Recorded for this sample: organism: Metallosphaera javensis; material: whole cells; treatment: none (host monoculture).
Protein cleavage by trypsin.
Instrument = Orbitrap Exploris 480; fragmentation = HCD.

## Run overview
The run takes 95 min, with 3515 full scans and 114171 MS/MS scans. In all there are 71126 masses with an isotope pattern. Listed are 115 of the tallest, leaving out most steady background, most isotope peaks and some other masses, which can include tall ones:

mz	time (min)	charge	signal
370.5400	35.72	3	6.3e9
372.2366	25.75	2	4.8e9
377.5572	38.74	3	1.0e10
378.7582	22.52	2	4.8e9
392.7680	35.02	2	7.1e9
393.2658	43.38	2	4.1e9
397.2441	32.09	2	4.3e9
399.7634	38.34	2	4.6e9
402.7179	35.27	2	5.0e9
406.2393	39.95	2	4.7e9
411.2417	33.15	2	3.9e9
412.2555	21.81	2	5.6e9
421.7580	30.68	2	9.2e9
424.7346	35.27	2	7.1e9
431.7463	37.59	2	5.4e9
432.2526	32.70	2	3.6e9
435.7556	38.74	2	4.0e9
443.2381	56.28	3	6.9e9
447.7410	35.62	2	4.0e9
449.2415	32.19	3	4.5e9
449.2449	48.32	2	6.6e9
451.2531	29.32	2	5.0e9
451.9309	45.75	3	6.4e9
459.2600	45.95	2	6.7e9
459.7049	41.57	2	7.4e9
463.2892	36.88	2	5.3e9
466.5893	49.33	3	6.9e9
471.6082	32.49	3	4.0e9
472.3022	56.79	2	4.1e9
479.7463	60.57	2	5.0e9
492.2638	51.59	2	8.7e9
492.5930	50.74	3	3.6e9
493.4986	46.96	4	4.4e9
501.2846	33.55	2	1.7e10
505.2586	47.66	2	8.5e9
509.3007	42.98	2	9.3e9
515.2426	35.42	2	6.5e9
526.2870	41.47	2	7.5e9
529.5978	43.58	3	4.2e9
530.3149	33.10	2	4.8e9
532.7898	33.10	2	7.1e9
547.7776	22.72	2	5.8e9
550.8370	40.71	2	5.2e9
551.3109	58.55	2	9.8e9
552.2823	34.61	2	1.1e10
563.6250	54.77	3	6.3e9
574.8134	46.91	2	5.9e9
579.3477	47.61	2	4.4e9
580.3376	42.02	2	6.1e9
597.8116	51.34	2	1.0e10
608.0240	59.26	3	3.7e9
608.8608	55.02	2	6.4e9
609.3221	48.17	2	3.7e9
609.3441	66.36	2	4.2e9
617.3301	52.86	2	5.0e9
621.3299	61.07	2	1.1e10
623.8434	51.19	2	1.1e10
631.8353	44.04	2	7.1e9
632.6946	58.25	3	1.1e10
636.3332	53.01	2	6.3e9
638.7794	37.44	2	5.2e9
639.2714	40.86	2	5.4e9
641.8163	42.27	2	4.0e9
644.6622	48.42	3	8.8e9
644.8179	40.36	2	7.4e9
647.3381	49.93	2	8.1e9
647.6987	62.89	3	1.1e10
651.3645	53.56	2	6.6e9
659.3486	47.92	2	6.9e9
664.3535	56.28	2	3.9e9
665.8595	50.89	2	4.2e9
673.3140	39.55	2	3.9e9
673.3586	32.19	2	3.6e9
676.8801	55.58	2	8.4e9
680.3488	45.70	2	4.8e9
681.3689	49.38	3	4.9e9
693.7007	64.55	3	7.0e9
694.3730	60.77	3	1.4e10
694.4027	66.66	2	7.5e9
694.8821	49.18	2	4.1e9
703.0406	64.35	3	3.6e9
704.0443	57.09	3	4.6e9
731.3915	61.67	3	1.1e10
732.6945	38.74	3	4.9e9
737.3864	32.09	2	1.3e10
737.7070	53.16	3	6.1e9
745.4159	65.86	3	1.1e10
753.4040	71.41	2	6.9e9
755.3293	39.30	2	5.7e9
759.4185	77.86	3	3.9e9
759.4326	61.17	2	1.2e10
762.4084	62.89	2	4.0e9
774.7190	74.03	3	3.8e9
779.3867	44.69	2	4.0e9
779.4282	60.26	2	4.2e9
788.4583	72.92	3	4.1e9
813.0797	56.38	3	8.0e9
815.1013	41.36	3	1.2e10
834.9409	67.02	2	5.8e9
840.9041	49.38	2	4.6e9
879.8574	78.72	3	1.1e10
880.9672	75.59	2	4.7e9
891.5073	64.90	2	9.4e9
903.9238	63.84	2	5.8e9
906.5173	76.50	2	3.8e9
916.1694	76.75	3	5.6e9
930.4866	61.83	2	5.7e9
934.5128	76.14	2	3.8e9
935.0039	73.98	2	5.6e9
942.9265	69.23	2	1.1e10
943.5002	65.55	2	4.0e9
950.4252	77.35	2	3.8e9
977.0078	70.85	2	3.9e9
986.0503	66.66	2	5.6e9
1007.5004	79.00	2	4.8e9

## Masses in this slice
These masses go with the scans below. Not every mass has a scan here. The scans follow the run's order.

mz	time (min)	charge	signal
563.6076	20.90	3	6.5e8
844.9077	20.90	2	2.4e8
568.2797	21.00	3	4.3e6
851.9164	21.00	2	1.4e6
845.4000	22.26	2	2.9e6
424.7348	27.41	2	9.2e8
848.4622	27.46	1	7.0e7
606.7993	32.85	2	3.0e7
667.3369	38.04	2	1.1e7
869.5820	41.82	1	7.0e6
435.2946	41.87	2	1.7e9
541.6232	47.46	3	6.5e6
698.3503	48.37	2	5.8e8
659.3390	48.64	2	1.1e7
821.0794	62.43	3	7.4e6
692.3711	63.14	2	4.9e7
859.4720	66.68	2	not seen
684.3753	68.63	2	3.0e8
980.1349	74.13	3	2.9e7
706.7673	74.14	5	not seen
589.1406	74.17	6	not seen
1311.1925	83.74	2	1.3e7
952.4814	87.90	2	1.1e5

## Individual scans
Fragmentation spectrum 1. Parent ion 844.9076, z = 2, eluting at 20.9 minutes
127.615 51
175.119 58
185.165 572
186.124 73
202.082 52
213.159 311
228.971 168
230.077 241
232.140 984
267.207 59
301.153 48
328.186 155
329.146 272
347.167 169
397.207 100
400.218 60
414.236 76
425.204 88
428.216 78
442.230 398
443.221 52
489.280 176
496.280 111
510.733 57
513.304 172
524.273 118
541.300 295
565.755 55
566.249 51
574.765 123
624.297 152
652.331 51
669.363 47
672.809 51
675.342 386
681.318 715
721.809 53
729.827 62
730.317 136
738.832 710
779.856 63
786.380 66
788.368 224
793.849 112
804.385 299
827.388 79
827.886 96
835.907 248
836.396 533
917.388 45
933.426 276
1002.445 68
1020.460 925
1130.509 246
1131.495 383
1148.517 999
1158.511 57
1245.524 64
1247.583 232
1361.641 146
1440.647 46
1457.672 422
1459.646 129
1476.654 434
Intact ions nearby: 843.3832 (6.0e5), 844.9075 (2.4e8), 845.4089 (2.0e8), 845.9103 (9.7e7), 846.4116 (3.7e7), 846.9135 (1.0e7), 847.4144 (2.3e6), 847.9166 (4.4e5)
Peptide call: LVDNVQSEEGEKEGR, high
Marked peaks: y_1 at 175.12; y_2 at 232.14; y_4 at 489.28; y_6 at 675.34; y_7 at 804.39; y_8 at 933.43; y_9 at 1020.46; y_9++ at 510.73; y_10 at 1148.52; y_10++ at 574.77; y_11 at 1247.58; y_11++ at 624.30; y_12 at 1361.64; y_12++ at 681.32; y_13 at 1476.65; y_13++ at 738.83; y_14++ at 788.37; b_2 at 213.16; b_3 at 328.19; b_4 at 442.23; b_5 at 541.30; b_6 at 669.36; b_13 at 1457.67; y_7-H2O at 786.38; y_9-H2O at 1002.45; y_10-H2O at 1130.51; y_10-NH3 at 1131.50; y_10-H2O++ at 565.76; y_10-NH3++ at 566.25; y_12-NH3++ at 672.81; y_13-H2O++ at 729.83; y_13-NH3++ at 730.32; y_14-NH3++ at 779.86; b_4-NH3 at 425.20; b_5-NH3 at 524.27; b_6-NH3 at 652.33; b_13-NH3 at 1440.65; a_2 at 185.17; a_4 at 414.24; a_5 at 513.30; parent-H2O++ at 835.91; parent-NH3++ at 836.40; internal DN-CO at 202.08; internal DN at 230.08; internal VDN at 329.15; internal VDNV at 428.22

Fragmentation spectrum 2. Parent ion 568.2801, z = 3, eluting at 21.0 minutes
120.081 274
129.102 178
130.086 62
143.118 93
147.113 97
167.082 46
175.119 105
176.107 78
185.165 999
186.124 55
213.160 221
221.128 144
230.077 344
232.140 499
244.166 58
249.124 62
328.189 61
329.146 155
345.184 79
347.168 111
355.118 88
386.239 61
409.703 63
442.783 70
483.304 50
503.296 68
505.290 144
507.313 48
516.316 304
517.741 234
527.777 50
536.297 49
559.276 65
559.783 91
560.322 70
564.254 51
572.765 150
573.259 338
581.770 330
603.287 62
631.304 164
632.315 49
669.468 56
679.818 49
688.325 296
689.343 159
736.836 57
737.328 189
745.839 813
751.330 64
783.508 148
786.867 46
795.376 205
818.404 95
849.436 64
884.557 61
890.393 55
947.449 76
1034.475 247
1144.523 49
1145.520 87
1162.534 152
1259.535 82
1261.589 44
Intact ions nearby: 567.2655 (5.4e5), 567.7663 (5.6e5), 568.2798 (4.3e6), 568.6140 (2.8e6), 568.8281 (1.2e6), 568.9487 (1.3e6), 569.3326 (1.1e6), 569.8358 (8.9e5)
Compared with scan 1, the neutral mass is about 14.02 Da heavier. The peaks in common include that scan's b_2, b_3, y_1 and y_2. Shifted by that mass, divided by the ion's charge: that scan's y_4 to 503.30, y_7 to 818.40, y_8 to 947.45, y_9 to 1034.48, y_9++ to 517.74.
Peptide call: LVDNVQSEEGEK[Methyl]EGR, medium; alternatively LVDNVQSEEGEKE[Methyl]GR, very low
Localization is not certain.
Marked peaks, taking the likeliest candidate: y_1 at 175.12; y_2 at 232.14; y_4 at 503.30; y_6++ at 345.18; y_7 at 818.40; y_7++ at 409.70; y_8 at 947.45; y_9 at 1034.48; y_9++ at 517.74; y_10 at 1162.53; y_10++ at 581.77; y_11++ at 631.30; y_12++ at 688.33; y_13++ at 745.84; y_14++ at 795.38; b_2 at 213.16; b_3 at 328.19; y_10-H2O at 1144.52; y_10-H2O++ at 572.77; y_10-NH3++ at 573.26; y_12-NH3++ at 679.82; y_13-H2O++ at 736.84; y_13-NH3++ at 737.33; y_14-NH3++ at 786.87; a_2 at 185.17; internal DN at 230.08; internal VDN at 329.15

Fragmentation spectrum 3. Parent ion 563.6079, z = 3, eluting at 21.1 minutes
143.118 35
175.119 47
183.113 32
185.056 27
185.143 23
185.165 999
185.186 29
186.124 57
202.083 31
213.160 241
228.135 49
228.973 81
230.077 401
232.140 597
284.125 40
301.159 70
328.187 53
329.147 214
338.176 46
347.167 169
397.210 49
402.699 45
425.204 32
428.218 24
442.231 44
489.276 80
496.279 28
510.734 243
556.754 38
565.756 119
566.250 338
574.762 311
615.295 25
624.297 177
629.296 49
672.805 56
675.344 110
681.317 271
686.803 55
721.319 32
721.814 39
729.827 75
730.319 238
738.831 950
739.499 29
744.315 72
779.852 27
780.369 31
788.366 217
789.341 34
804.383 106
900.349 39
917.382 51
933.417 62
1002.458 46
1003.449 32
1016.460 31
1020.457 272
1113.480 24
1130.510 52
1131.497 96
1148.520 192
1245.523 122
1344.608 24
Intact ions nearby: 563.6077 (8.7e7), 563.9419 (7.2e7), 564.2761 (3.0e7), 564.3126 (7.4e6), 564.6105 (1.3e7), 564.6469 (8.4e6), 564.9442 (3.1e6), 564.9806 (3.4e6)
Same neutral mass as scan 1, in a different charge state and at about the same time. Shared peaks include scan 1's y_9, y_9++, y_10, y_10++, y_11++, y_12++, y_13++ and y_14++.
Peptide call: LVDNVQSEEGEKEGR, high
Marked peaks: y_1 at 175.12; y_2 at 232.14; y_4 at 489.28; y_6 at 675.34; y_6++ at 338.18; y_7 at 804.38; y_7++ at 402.70; y_9 at 1020.46; y_9++ at 510.73; y_10 at 1148.52; y_10++ at 574.76; y_11++ at 624.30; y_12++ at 681.32; y_13++ at 738.83; y_14++ at 788.37; b_2 at 213.16; b_3 at 328.19; b_4 at 442.23; y_10-H2O at 1130.51; y_10-NH3 at 1131.50; y_10-H2O++ at 565.76; y_10-NH3++ at 566.25; y_11-H2O++ at 615.30; y_12-NH3 at 1344.61; y_12-NH3++ at 672.81; y_13-H2O++ at 729.83; y_13-NH3++ at 730.32; y_14-NH3++ at 779.85; b_4-NH3 at 425.20; a_2 at 185.17; internal DN-CO at 202.08; internal VQ at 228.14; internal DN at 230.08; internal VDN at 329.15; internal VDNV at 428.22

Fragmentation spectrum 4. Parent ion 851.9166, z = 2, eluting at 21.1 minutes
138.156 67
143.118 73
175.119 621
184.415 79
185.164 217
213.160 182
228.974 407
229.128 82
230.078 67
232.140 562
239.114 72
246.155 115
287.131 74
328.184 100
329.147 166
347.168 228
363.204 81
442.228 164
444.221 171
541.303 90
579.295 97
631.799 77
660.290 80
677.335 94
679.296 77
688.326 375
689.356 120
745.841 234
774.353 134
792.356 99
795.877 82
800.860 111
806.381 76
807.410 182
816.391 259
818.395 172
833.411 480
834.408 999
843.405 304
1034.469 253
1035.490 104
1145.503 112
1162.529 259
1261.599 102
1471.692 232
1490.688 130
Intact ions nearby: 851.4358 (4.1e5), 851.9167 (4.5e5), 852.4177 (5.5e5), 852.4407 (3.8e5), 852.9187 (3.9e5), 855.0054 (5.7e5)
Against scan 3, this peptide measures about 14.02 Da heavier. The peaks in common include that scan's b_2, b_3, b_4, y_1 and y_2. Shifted by that mass, divided by the ion's charge: scan 3's y_6 to 689.36, y_7 to 818.40, y_9 to 1034.47, y_10 to 1162.53, y_12++ to 688.33.
Peptide call: LVDNVQSEEGEK[Methyl]EGR, low; alternatively LVDNVQSEEGEKE[Methyl]GR, very low; alternatively LVDNVQSEEGE[Methyl]KEGR, very low
Localization is not certain.
Marked peaks, taking the likeliest candidate: y_1 at 175.12; y_2 at 232.14; y_6 at 689.36; y_7 at 818.40; y_9 at 1034.47; y_10 at 1162.53; y_11 at 1261.60; y_12++ at 688.33; y_13 at 1490.69; y_13++ at 745.84; b_2 at 213.16; b_3 at 328.18; b_4 at 442.23; b_5 at 541.30; b_13 at 1471.69; y_10-NH3 at 1145.50; a_2 at 185.16; parent-NH3++ at 843.41; internal DN at 230.08; internal VDN at 329.15

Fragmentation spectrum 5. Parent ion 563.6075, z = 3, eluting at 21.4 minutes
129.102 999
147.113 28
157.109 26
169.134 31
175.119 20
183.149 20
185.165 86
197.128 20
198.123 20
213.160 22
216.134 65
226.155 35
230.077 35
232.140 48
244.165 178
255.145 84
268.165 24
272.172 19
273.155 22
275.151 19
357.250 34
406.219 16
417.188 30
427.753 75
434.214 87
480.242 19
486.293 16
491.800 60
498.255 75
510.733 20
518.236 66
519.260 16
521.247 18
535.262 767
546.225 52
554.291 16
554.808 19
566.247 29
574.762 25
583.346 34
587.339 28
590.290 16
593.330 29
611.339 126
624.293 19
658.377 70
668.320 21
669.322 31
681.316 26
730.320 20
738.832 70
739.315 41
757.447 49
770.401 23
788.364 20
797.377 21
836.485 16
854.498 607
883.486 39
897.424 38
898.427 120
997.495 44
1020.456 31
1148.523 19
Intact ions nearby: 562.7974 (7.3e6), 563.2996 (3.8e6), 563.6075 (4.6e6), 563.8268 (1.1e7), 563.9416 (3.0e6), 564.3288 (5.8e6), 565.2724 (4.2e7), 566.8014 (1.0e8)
The same neutral mass as scan 1, in a different charge state. Recurring here: scan 1's y_9, y_9++, y_10, y_10++, y_11++, y_12++, y_13++ and y_14++.
Peptide call: LVDNVQSEEGEKEGR, fairly high
Marked peaks: y_1 at 175.12; y_2 at 232.14; y_9 at 1020.46; y_9++ at 510.73; y_10 at 1148.52; y_10++ at 574.76; y_11++ at 624.29; y_12++ at 681.32; y_13++ at 738.83; y_14++ at 788.36; b_2 at 213.16; y_1-H2O at 157.11; y_10-NH3++ at 566.25; y_13-NH3++ at 730.32; a_2 at 185.17

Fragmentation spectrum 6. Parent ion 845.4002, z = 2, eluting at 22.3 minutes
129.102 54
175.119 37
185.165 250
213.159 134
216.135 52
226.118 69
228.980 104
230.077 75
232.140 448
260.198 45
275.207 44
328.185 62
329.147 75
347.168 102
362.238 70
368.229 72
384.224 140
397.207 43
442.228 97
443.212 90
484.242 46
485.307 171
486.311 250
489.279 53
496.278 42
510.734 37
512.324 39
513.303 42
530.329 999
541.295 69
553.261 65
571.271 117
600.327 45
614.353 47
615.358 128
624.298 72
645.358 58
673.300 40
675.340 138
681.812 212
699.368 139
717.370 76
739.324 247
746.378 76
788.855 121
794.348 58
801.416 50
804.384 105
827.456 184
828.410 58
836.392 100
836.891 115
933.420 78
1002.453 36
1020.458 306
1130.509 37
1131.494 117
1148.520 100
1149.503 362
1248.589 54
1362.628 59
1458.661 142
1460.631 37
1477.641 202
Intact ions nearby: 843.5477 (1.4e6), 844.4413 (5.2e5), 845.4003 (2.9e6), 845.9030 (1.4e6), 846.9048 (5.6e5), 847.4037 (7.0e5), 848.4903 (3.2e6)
Relative to scan 3, this peptide measures about 0.98 Da heavier. Recurring here: that scan's b_4, y_1, y_2, y_4, y_6, y_7, y_9 and y_9++. Moved by the same mass, divided by the ion's charge: scan 3's y_10 to 1149.50, y_12++ to 681.81, y_13++ to 739.32, y_14++ to 788.86.
Peptide call: LVDNVQ[Deamidated]SEEGEKEGR, medium; alternatively LVDN[Deamidated]VQSEEGEKEGR, very low
Localization is not certain.
Marked peaks, taking the likeliest candidate: y_1 at 175.12; y_2 at 232.14; y_4 at 489.28; y_6 at 675.34; y_7 at 804.38; y_8 at 933.42; y_9 at 1020.46; y_9++ at 510.73; y_10 at 1149.50; y_12 at 1362.63; y_12++ at 681.81; y_13 at 1477.64; y_13++ at 739.32; y_14++ at 788.86; b_2 at 213.16; b_3 at 328.19; b_4 at 442.23; b_5 at 541.30; b_13 at 1458.66; y_9-H2O at 1002.45; y_10-H2O at 1131.49; y_12-NH3++ at 673.30; a_2 at 185.17; a_5 at 513.30; parent-H2O++ at 836.39; parent-NH3++ at 836.89; internal DN at 230.08; internal VDN at 329.15

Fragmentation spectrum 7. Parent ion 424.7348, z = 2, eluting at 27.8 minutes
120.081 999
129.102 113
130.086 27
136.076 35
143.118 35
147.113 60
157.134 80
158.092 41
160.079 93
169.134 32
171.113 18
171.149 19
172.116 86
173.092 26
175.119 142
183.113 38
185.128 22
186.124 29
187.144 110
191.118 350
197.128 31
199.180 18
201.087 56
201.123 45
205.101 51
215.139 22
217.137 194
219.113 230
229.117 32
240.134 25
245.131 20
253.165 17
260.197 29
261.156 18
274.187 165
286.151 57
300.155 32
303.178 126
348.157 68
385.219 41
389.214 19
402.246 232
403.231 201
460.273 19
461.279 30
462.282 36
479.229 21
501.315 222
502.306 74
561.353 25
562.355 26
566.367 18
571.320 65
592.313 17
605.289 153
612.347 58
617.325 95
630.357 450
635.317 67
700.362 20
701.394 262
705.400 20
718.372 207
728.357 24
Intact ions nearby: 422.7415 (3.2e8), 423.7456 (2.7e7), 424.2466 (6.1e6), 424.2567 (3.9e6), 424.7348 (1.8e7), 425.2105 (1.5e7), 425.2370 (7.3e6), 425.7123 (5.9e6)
Peptide call: FAEVVGAR, high
Marked peaks: y_1 at 175.12; y_3 at 303.18; y_4 at 402.25; y_5 at 501.32; y_6 at 630.36; y_7 at 701.39; b_2 at 219.11; b_3 at 348.16; y_1-NH3 at 158.09; y_3-NH3 at 286.15; y_4-NH3 at 385.22; y_6-H2O at 612.35; a_2 at 191.12; internal AE-CO at 173.09; internal AE at 201.09; internal EV-CO at 201.12; internal EV at 229.12; internal AEV at 300.16; Imm-F at 120.08

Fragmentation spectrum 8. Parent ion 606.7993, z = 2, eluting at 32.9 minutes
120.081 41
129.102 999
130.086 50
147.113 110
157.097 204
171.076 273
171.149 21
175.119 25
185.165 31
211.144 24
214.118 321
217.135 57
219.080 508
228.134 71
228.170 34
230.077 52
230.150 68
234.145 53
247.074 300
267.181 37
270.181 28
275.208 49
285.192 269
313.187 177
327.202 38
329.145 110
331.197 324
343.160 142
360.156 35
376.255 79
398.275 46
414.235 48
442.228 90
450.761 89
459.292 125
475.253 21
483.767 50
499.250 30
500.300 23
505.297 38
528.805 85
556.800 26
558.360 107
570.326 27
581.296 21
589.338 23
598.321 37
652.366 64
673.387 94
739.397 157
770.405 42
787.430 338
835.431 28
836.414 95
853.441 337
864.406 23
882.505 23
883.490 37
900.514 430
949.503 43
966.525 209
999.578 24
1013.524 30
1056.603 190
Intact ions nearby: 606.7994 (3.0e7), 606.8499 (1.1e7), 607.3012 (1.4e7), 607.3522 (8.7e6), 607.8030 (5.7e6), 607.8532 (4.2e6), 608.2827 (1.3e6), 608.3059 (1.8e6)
Peptide call: DMLNSFETKK, high
Marked peaks: y_1 at 147.11; y_2 at 275.21; y_3 at 376.26; y_4 at 505.30; y_5 at 652.37; y_6 at 739.40; y_7 at 853.44; y_8 at 966.53; y_8++ at 483.77; b_2 at 247.07; b_3 at 360.16; y_1-H2O at 129.10; y_1-NH3 at 130.09; y_7-H2O at 835.43; y_7-NH3 at 836.41; y_8-NH3 at 949.50; y_8-NH3++ at 475.25; a_2 at 219.08; Imm-F at 120.08

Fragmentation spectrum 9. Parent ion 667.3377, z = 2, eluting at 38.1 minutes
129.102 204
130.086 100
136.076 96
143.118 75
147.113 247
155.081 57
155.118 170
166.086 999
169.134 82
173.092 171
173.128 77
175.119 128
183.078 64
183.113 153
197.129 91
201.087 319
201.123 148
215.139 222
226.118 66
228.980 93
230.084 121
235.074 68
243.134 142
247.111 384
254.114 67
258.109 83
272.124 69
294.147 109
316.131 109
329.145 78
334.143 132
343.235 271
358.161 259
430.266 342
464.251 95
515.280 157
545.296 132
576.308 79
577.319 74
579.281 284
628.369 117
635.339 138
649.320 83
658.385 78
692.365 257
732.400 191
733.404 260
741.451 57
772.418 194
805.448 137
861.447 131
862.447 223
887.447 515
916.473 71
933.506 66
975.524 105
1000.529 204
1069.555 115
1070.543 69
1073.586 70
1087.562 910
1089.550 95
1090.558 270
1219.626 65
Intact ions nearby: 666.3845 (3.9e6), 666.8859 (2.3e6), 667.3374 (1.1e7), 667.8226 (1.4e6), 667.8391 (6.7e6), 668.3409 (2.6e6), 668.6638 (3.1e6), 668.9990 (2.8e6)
Peptide call: EAAEEILNGLM[Oxidation]K, fairly high
Marked peaks: y_1 at 147.11; y_2 at 294.15; y_4 at 464.25; y_8 at 933.51; b_2 at 201.09; b_3 at 272.12; y_1-H2O at 129.10; y_1-NH3 at 130.09; y_3-CH4SO at 343.24; y_8-NH3 at 916.47; b_2-H2O at 183.08; b_3-H2O at 254.11; a_2 at 173.09; parent-CH4SO++ at 635.34

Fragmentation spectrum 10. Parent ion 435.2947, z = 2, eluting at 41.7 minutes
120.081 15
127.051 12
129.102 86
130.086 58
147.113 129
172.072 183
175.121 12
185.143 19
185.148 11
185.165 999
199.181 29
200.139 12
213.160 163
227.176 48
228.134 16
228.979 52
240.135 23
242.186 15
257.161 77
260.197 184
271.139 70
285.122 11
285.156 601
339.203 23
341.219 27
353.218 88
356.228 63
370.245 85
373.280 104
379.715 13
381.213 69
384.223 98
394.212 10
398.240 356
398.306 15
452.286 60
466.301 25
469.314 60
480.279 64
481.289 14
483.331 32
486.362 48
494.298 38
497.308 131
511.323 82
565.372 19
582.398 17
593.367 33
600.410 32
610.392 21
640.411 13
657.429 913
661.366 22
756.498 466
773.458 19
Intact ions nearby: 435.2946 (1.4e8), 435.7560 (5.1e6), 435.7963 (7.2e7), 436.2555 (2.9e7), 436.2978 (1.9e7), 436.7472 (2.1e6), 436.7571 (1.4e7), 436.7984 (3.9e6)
Peptide call: IVGNLLIK, high
Marked peaks: y_1 at 147.11; y_2 at 260.20; y_3 at 373.28; y_4 at 486.36; y_5 at 600.41; y_6 at 657.43; y_7 at 756.50; b_2 at 213.16; b_4 at 384.22; b_5 at 497.31; b_6 at 610.39; y_1-H2O at 129.10; y_1-NH3 at 130.09; b_5-NH3 at 480.28; b_6-NH3 at 593.37; a_2 at 185.17; a_3 at 242.19; a_4 at 356.23; a_5 at 469.31; a_6 at 582.40; internal GN at 172.07; internal LL-CO at 199.18; internal NL-CO at 200.14; internal LL at 227.18; internal NL at 228.13; internal VGN at 271.14; internal GNL at 285.16; internal NLL at 341.22; internal GNLL at 398.24

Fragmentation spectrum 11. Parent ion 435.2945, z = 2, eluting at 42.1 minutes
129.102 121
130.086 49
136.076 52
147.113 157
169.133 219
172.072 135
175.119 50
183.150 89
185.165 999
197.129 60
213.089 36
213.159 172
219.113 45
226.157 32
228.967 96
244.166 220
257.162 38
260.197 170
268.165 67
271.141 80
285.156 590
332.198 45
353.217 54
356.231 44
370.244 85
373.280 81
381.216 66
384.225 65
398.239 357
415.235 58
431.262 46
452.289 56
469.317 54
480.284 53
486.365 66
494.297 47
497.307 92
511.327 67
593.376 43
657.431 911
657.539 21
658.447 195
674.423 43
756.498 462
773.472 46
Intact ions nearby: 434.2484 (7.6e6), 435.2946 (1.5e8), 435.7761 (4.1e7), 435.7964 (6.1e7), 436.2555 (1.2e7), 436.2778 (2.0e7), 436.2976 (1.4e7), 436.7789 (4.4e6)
The same precursor as scan 10 and at about the same time. Shared peaks include scan 10's b_4, b_5, y_1, y_2, y_3, y_4, y_6 and y_7.
Peptide call: IVGNLLIK, high
Marked peaks: y_1 at 147.11; y_2 at 260.20; y_3 at 373.28; y_4 at 486.37; y_6 at 657.43; y_7 at 756.50; b_2 at 213.16; b_4 at 384.23; b_5 at 497.31; y_1-H2O at 129.10; y_1-NH3 at 130.09; b_5-NH3 at 480.28; a_2 at 185.17; a_4 at 356.23; internal GN at 172.07; internal VGN at 271.14; internal GNL at 285.16; internal GNLL at 398.24

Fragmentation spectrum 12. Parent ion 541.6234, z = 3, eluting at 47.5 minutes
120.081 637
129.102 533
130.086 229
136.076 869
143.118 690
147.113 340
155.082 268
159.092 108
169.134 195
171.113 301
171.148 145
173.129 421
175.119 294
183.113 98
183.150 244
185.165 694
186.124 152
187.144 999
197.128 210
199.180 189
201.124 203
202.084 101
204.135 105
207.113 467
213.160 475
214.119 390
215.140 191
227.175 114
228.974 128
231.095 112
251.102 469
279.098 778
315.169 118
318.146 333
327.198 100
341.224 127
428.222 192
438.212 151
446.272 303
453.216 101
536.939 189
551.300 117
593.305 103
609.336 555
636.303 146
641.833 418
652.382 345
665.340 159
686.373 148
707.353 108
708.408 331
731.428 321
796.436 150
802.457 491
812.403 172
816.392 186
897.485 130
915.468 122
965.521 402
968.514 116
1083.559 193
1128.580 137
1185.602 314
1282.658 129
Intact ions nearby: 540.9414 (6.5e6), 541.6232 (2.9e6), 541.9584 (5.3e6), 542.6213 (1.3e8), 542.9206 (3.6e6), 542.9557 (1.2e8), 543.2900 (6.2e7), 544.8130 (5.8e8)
Peptide call: ALKDAGMEVVYTGLR, fairly high
Marked peaks: y_1 at 175.12; y_4 at 446.27; y_5 at 609.34; y_6 at 708.41; b_8 at 816.39; b_9 at 915.47; Imm-Y at 136.08
Looks chimeric with: IVMPGYYASFRPPK (3+), giving y_1 at 147.11; b_2 at 213.16; y_7 at 802.46; y_8 at 965.52; y_9 at 1128.58; y_10 at 1185.60; y_11 at 1282.66

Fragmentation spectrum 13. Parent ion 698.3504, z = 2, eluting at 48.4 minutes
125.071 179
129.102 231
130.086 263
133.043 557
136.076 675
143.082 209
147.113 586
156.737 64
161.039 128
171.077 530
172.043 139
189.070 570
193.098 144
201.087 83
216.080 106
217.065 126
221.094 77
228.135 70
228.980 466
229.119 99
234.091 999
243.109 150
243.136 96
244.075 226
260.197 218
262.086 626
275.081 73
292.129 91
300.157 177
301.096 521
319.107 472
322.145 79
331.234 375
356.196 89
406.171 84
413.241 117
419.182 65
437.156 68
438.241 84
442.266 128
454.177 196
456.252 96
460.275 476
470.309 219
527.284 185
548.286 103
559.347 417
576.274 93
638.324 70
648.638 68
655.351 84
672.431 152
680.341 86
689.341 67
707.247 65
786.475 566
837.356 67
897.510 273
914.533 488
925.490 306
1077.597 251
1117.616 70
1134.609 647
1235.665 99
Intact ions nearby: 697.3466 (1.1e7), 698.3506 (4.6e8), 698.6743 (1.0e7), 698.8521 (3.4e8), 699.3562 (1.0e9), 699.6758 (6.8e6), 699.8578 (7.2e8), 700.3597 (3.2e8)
Peptide call: C[Carbamidomethyl]TGYQNIVEAIK, high
Marked peaks: y_1 at 147.11; y_2 at 260.20; y_3 at 331.23; y_4 at 460.28; y_5 at 559.35; y_6 at 672.43; y_7 at 786.48; y_8 at 914.53; y_9 at 1077.60; y_10 at 1134.61; y_11 at 1235.67; b_2 at 262.09; b_3 at 319.11; b_7 at 837.36; y_1-H2O at 129.10; y_1-NH3 at 130.09; y_4-H2O at 442.27; y_8-NH3 at 897.51; b_2-H2O at 244.08; b_3-H2O at 301.10; b_6-NH3 at 707.25; a_1 at 133.04; a_2 at 234.09; parent-H2O++ at 689.34; internal GY-CO at 193.10; internal EA at 201.09; internal GY at 221.09; internal NI at 228.14; internal VE at 229.12; internal QN at 243.11; internal YQ at 292.13; internal VEA at 300.16; internal QNI at 356.20; internal YQN at 406.17; internal IVEA at 413.24; Imm-Y at 136.08

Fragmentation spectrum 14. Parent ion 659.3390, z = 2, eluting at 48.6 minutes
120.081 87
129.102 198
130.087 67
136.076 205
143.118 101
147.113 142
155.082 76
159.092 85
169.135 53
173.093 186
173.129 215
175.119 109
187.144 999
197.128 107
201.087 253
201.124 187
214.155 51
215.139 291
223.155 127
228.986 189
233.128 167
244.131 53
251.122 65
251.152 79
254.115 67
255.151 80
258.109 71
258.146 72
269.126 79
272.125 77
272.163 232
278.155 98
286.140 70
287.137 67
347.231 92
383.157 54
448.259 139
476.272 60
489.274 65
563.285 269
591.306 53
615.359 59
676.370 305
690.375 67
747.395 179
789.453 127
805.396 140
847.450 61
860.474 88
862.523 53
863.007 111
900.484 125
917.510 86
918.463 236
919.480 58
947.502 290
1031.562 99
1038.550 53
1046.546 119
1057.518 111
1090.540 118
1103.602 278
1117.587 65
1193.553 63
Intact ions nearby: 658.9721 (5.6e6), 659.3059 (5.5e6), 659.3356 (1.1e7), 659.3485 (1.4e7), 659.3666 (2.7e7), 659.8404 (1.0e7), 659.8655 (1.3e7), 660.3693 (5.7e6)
Against scan 9, this peptide measures about 16.00 Da lighter. The peaks in common include scan 9's b_2, b_3 and y_1. Moved by the same mass: that scan's y_2 to 278.16, y_4 to 448.26, y_8 to 917.51.
Peptide call: EAAEEILNGLMK, high
Marked peaks: y_1 at 147.11; y_2 at 278.16; y_4 at 448.26; y_8 at 917.51; y_9 at 1046.55; y_10 at 1117.59; b_2 at 201.09; b_3 at 272.13; y_1-H2O at 129.10; y_1-NH3 at 130.09; y_8-NH3 at 900.48; b_3-H2O at 254.12; b_4-H2O at 383.16; a_2 at 173.09; a_3 at 244.13
Looks chimeric with: TIGVSIGDEVTVK (2+), giving b_2 at 215.14; y_3 at 347.23; y_8 at 860.47; y_9 at 947.50; y_11 at 1103.60

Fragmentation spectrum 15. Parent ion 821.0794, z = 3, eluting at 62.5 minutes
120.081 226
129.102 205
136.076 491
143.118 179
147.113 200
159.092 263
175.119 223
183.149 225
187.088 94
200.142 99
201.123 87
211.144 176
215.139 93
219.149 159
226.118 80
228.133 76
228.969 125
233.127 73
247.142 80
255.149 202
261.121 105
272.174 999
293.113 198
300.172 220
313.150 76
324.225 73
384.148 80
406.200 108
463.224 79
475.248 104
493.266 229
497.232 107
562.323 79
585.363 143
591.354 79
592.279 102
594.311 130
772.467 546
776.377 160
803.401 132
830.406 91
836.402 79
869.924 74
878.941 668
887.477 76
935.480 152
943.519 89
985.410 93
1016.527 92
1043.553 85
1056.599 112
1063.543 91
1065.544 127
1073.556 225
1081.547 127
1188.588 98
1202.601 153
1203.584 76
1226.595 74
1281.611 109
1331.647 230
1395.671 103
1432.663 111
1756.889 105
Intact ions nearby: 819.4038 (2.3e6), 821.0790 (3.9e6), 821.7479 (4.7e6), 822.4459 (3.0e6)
Peptide call: WIYELPAGSVE[Methyl]EGEDPLSTAKR, very low
Marked peaks: y_1 at 175.12; y_5 at 562.32; y_7 at 772.47; y_8 at 887.48; y_9 at 1016.53; y_10 at 1073.56; y_11 at 1202.60; y_16++ at 830.41; y_17 at 1756.89; y_17++ at 878.94; y_18++ at 935.48; y_20++ at 1081.55; b_2 at 300.17; b_4 at 592.28; y_17-H2O++ at 869.92; a_2 at 272.17; internal LP-CO at 183.15; internal LS at 201.12; internal LP at 211.14; internal PAG at 226.12; internal YE at 293.11; internal PAGS at 313.15; internal IYE at 406.20; Imm-Y at 136.08; Imm-W at 159.09

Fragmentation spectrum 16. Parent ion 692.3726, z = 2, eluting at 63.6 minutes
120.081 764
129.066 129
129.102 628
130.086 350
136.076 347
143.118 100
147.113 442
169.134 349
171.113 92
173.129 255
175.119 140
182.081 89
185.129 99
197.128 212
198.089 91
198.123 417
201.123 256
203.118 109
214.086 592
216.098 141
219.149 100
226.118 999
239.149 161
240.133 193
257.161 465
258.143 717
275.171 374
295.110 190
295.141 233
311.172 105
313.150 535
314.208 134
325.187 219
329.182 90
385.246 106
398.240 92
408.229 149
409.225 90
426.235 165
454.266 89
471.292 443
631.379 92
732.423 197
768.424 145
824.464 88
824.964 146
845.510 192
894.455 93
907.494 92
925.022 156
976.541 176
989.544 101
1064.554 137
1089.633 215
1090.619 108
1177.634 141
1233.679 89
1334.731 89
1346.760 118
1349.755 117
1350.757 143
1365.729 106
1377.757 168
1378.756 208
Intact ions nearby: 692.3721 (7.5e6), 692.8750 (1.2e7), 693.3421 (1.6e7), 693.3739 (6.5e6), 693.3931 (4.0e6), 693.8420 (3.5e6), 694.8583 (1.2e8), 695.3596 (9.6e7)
Peptide call: FM[Oxidation]LMLTGLQSVK, high
Marked peaks: y_1 at 147.11; y_6 at 631.38; y_7 at 732.42; y_8 at 845.51; y_9 at 976.54; y_10 at 1089.63; b_2 at 295.11; y_1-H2O at 129.10; y_1-NH3 at 130.09; Imm-F at 120.08

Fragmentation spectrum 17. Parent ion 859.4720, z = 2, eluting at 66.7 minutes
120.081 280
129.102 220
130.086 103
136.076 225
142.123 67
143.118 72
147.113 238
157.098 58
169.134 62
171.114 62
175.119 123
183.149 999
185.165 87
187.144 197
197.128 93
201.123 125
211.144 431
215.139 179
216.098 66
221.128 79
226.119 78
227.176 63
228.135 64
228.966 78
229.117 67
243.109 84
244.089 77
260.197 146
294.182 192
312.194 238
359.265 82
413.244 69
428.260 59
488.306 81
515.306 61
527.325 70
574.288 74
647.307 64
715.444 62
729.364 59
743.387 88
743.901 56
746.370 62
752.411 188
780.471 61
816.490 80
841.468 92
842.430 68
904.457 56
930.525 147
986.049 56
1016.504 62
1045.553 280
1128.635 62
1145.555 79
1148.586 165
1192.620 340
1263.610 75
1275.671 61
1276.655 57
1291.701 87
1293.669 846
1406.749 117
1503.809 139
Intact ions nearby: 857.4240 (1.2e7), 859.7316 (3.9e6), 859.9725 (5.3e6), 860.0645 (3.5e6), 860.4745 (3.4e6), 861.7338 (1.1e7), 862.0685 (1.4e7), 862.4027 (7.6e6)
Peptide call: LTPITFDNTNLEVLK, high
Marked peaks: y_1 at 147.11; y_2 at 260.20; y_3 at 359.27; y_4 at 488.31; y_7 at 816.49; y_8 at 930.53; y_9 at 1045.55; y_10 at 1192.62; y_11 at 1293.67; y_12 at 1406.75; y_13 at 1503.81; y_13++ at 752.41; b_2 at 215.14; b_3 at 312.19; y_1-H2O at 129.10; y_1-NH3 at 130.09; y_11-H2O at 1275.67; y_11-NH3 at 1276.66; y_13-NH3++ at 743.90; b_2-H2O at 197.13; b_3-H2O at 294.18; a_2 at 187.14; internal PI-CO at 183.15; internal EV-CO at 201.12; internal PI at 211.14; internal NT at 216.10; internal NL at 228.14; internal EV at 229.12; internal PITFD at 574.29; Imm-F at 120.08

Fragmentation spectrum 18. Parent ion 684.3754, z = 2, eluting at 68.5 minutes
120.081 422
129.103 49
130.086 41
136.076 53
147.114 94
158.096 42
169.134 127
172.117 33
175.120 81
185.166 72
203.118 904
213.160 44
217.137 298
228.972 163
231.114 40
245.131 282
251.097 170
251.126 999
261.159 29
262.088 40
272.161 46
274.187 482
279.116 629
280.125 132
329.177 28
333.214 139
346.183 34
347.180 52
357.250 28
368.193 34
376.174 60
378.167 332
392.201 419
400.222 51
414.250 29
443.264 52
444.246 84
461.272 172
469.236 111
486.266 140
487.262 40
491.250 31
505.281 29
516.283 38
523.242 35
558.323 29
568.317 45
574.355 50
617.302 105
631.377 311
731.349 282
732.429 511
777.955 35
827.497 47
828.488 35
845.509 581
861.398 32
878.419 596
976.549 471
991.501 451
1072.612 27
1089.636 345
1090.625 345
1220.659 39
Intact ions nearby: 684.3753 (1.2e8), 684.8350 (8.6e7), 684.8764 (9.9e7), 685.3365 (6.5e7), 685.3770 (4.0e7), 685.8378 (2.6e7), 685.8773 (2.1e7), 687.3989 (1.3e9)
Relative to scan 16, the neutral mass is about 15.99 Da lighter. The peaks in common include that scan's y_1, y_6, y_7, y_8, y_9 and y_10. Moved by the same mass: that scan's b_2 to 279.12.
Peptide call: FMLMLTGLQSVK, high
Marked peaks: y_1 at 147.11; y_3 at 333.21; y_4 at 461.27; y_5 at 574.36; y_6 at 631.38; y_7 at 732.43; y_8 at 845.51; y_9 at 976.55; y_10 at 1089.64; b_2 at 279.12; b_3 at 392.20; b_4 at 523.24; y_1-H2O at 129.10; y_1-NH3 at 130.09; y_4-H2O at 443.26; y_4-NH3 at 444.25; y_8-H2O at 827.50; y_8-NH3 at 828.49; y_8-H2O++ at 414.25; y_10-NH3 at 1072.61; internal LTG at 272.16; internal MLM at 376.17; internal TGLQ at 400.22; Imm-F at 120.08

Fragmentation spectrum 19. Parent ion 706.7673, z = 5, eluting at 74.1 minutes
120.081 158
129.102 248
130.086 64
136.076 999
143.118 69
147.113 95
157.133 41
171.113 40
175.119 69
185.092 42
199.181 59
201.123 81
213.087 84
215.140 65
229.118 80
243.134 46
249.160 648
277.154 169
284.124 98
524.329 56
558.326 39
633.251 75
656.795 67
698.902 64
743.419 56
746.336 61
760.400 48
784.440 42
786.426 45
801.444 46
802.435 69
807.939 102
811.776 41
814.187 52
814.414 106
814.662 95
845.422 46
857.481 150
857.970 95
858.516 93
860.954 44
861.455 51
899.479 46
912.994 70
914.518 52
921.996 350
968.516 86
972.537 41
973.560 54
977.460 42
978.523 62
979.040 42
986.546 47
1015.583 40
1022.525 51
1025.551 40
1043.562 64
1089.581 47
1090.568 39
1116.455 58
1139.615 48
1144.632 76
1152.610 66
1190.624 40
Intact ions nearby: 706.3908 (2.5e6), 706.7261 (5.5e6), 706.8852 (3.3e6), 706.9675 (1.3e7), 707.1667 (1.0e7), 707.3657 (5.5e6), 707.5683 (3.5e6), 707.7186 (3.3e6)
Peptide call: LEDMRVVPDAVFITHLHIDHFSGIFDHLVR selected as M+1, fairly high
Marked peaks: y_1 at 175.12; y_4 at 524.33; y_6 at 786.43; y_9 at 1043.56; y_10 at 1190.62; y_17++ at 1022.53; y_19++ at 1152.61; b_2 at 243.13; y_9-H2O at 1025.55; b_17-H2O++ at 978.52; a_2 at 215.14; Imm-F at 120.08

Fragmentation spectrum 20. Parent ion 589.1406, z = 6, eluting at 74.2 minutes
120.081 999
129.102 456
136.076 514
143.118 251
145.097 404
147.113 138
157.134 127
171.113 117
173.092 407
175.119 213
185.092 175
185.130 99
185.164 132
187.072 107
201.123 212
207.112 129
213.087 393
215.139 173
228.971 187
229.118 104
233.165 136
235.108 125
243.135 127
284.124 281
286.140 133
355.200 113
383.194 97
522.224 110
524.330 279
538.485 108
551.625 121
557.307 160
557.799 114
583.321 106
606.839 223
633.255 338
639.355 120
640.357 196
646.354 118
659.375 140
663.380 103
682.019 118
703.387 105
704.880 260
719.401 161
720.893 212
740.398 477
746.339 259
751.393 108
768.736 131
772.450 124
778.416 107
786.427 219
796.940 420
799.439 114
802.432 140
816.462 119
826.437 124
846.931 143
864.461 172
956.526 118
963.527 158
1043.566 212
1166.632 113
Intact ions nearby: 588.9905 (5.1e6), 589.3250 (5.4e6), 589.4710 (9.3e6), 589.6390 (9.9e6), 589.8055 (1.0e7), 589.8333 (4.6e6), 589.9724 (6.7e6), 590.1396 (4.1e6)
Peptide call: LEDMRVVPDAVFITHLHIDHFSGIFDHLVR selected as M+1, fairly high
Marked peaks: y_1 at 175.12; y_4 at 524.33; y_5 at 639.36; y_6 at 786.43; y_8 at 956.53; y_9 at 1043.57; y_13++ at 778.42; y_14++ at 846.93; y_17+++ at 682.02; y_19+++ at 768.74; b_2 at 243.14; a_2 at 215.14; internal PDA at 284.12; internal DAV at 286.14; internal VPDA at 383.19; Imm-F at 120.08; y_5 isotope at 640.36

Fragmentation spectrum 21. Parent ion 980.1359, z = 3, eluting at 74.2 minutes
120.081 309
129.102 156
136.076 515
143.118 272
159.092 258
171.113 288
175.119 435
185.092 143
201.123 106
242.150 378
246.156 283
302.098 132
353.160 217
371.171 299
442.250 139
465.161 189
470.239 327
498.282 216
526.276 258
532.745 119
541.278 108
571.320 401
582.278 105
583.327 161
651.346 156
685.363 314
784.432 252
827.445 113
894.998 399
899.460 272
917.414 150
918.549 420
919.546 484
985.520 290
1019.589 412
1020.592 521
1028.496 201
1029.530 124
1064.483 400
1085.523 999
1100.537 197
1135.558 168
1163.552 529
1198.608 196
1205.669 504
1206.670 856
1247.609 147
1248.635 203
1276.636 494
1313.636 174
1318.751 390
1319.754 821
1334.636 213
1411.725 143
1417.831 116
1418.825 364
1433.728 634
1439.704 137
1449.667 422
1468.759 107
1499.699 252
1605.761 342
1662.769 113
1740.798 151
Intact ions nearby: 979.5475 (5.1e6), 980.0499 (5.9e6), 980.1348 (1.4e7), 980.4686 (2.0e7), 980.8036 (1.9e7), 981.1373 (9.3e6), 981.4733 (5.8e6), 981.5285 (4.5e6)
Peptide call: DSLRQEMGFVLYGEDIGEDVNPVEAR, high
Marked peaks: y_1 at 175.12; y_2 at 246.16; y_5 at 571.32; y_6 at 685.36; y_7 at 784.43; y_8 at 899.46; y_9 at 1028.50; y_10 at 1085.52; y_11 at 1198.61; y_12 at 1313.64; y_14 at 1499.70; y_15 at 1662.77; b_8 at 917.41; b_9 at 1064.48; b_9++ at 532.75; b_10 at 1163.55; b_10++ at 582.28; b_11 at 1276.64; b_12 at 1439.70; b_15 at 1740.80; a_10 at 1135.56; a_11 at 1248.64; internal GED at 302.10; internal YGED at 465.16; Imm-F at 120.08; Imm-Y at 136.08

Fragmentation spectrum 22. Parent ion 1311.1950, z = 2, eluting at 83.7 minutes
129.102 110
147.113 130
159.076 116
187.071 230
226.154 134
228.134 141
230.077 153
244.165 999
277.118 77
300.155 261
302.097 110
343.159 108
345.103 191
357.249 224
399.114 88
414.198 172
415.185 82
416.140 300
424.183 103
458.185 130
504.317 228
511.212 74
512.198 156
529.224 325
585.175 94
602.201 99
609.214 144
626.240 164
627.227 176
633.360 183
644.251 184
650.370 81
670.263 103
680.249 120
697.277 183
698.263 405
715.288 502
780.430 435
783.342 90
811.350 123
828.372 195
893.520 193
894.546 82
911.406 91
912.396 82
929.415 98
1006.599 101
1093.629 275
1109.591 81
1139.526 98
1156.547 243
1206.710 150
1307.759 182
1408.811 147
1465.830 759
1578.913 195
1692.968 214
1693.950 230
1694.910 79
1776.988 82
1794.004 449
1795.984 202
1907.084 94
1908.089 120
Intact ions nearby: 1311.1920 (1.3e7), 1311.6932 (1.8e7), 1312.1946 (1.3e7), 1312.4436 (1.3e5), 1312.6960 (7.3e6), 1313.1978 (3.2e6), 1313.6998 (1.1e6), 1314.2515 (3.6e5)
Peptide call: DALNDDAITNLGTTLSLIFEFLPK, high
Marked peaks: y_1 at 147.11; y_2 at 244.17; y_3 at 357.25; y_4 at 504.32; y_5 at 633.36; y_6 at 780.43; y_7 at 893.52; y_8 at 1006.60; y_9 at 1093.63; y_10 at 1206.71; y_11 at 1307.76; y_12 at 1408.81; y_13 at 1465.83; y_14 at 1578.91; y_15 at 1692.97; y_16 at 1794.00; y_17 at 1907.08; b_2 at 187.07; b_3 at 300.16; b_4 at 414.20; b_5 at 529.22; b_6 at 644.25; b_7 at 715.29; b_8 at 828.37; b_9 at 929.42; b_11 at 1156.55; y_1-H2O at 129.10; y_2-H2O at 226.15; y_16-NH3 at 1776.99; b_5-H2O at 511.21; b_5-NH3 at 512.20; b_6-H2O at 626.24; b_6-NH3 at 627.23; b_7-H2O at 697.28; b_7-NH3 at 698.26; b_8-NH3 at 811.35; b_9-H2O at 911.41; b_9-NH3 at 912.40; b_11-NH3 at 1139.53; a_2 at 159.08; internal LN at 228.13; internal ND at 230.08; internal FE at 277.12; internal DDA at 302.10; internal LND at 343.16; internal NDD at 345.10; internal DDAI at 415.19; internal NDDA at 416.14; internal FEF at 424.18; internal LNDD at 458.19; y_17 isotope at 1908.09

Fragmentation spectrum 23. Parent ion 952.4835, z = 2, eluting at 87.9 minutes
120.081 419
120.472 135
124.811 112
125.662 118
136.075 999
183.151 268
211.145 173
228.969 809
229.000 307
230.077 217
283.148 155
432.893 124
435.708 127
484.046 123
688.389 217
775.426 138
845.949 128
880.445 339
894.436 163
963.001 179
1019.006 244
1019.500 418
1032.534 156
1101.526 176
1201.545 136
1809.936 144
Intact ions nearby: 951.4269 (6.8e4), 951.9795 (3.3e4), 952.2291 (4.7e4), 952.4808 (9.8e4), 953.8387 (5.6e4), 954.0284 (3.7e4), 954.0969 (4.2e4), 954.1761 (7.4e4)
Peptide call: none found

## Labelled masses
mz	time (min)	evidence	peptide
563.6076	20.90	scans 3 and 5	LVDNVQSEEGEKEGR
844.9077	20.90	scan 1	LVDNVQSEEGEKEGR
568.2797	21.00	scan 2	LVDNVQSEEGEK[Methyl]EGR (site uncertain)
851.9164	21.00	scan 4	LVDNVQSEEGEK[Methyl]EGR (site uncertain)
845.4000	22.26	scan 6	LVDNVQ[Deamidated]SEEGEKEGR (site uncertain)
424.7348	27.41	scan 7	FAEVVGAR
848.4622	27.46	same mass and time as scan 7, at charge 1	FAEVVGAR
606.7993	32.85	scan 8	DMLNSFETKK
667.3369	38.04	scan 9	EAAEEILNGLM[Oxidation]K
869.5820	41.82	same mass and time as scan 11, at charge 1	IVGNLLIK
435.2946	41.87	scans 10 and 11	IVGNLLIK
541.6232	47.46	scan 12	ALKDAGMEVVYTGLR
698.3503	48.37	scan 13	C[Carbamidomethyl]TGYQNIVEAIK
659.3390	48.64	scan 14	EAAEEILNGLMK
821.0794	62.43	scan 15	WIYELPAGSVE[Methyl]EGEDPLSTAKR (only a guess)
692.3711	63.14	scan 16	FM[Oxidation]LMLTGLQSVK
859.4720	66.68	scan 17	LTPITFDNTNLEVLK
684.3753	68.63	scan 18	FMLMLTGLQSVK
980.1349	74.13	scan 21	DSLRQEMGFVLYGEDIGEDVNPVEAR
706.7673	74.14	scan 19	LEDMRVVPDAVFITHLHIDHFSGIFDHLVR selected as M+1
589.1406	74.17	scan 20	LEDMRVVPDAVFITHLHIDHFSGIFDHLVR selected as M+1
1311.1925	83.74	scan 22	DALNDDAITNLGTTLSLIFEFLPK
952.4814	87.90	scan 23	no label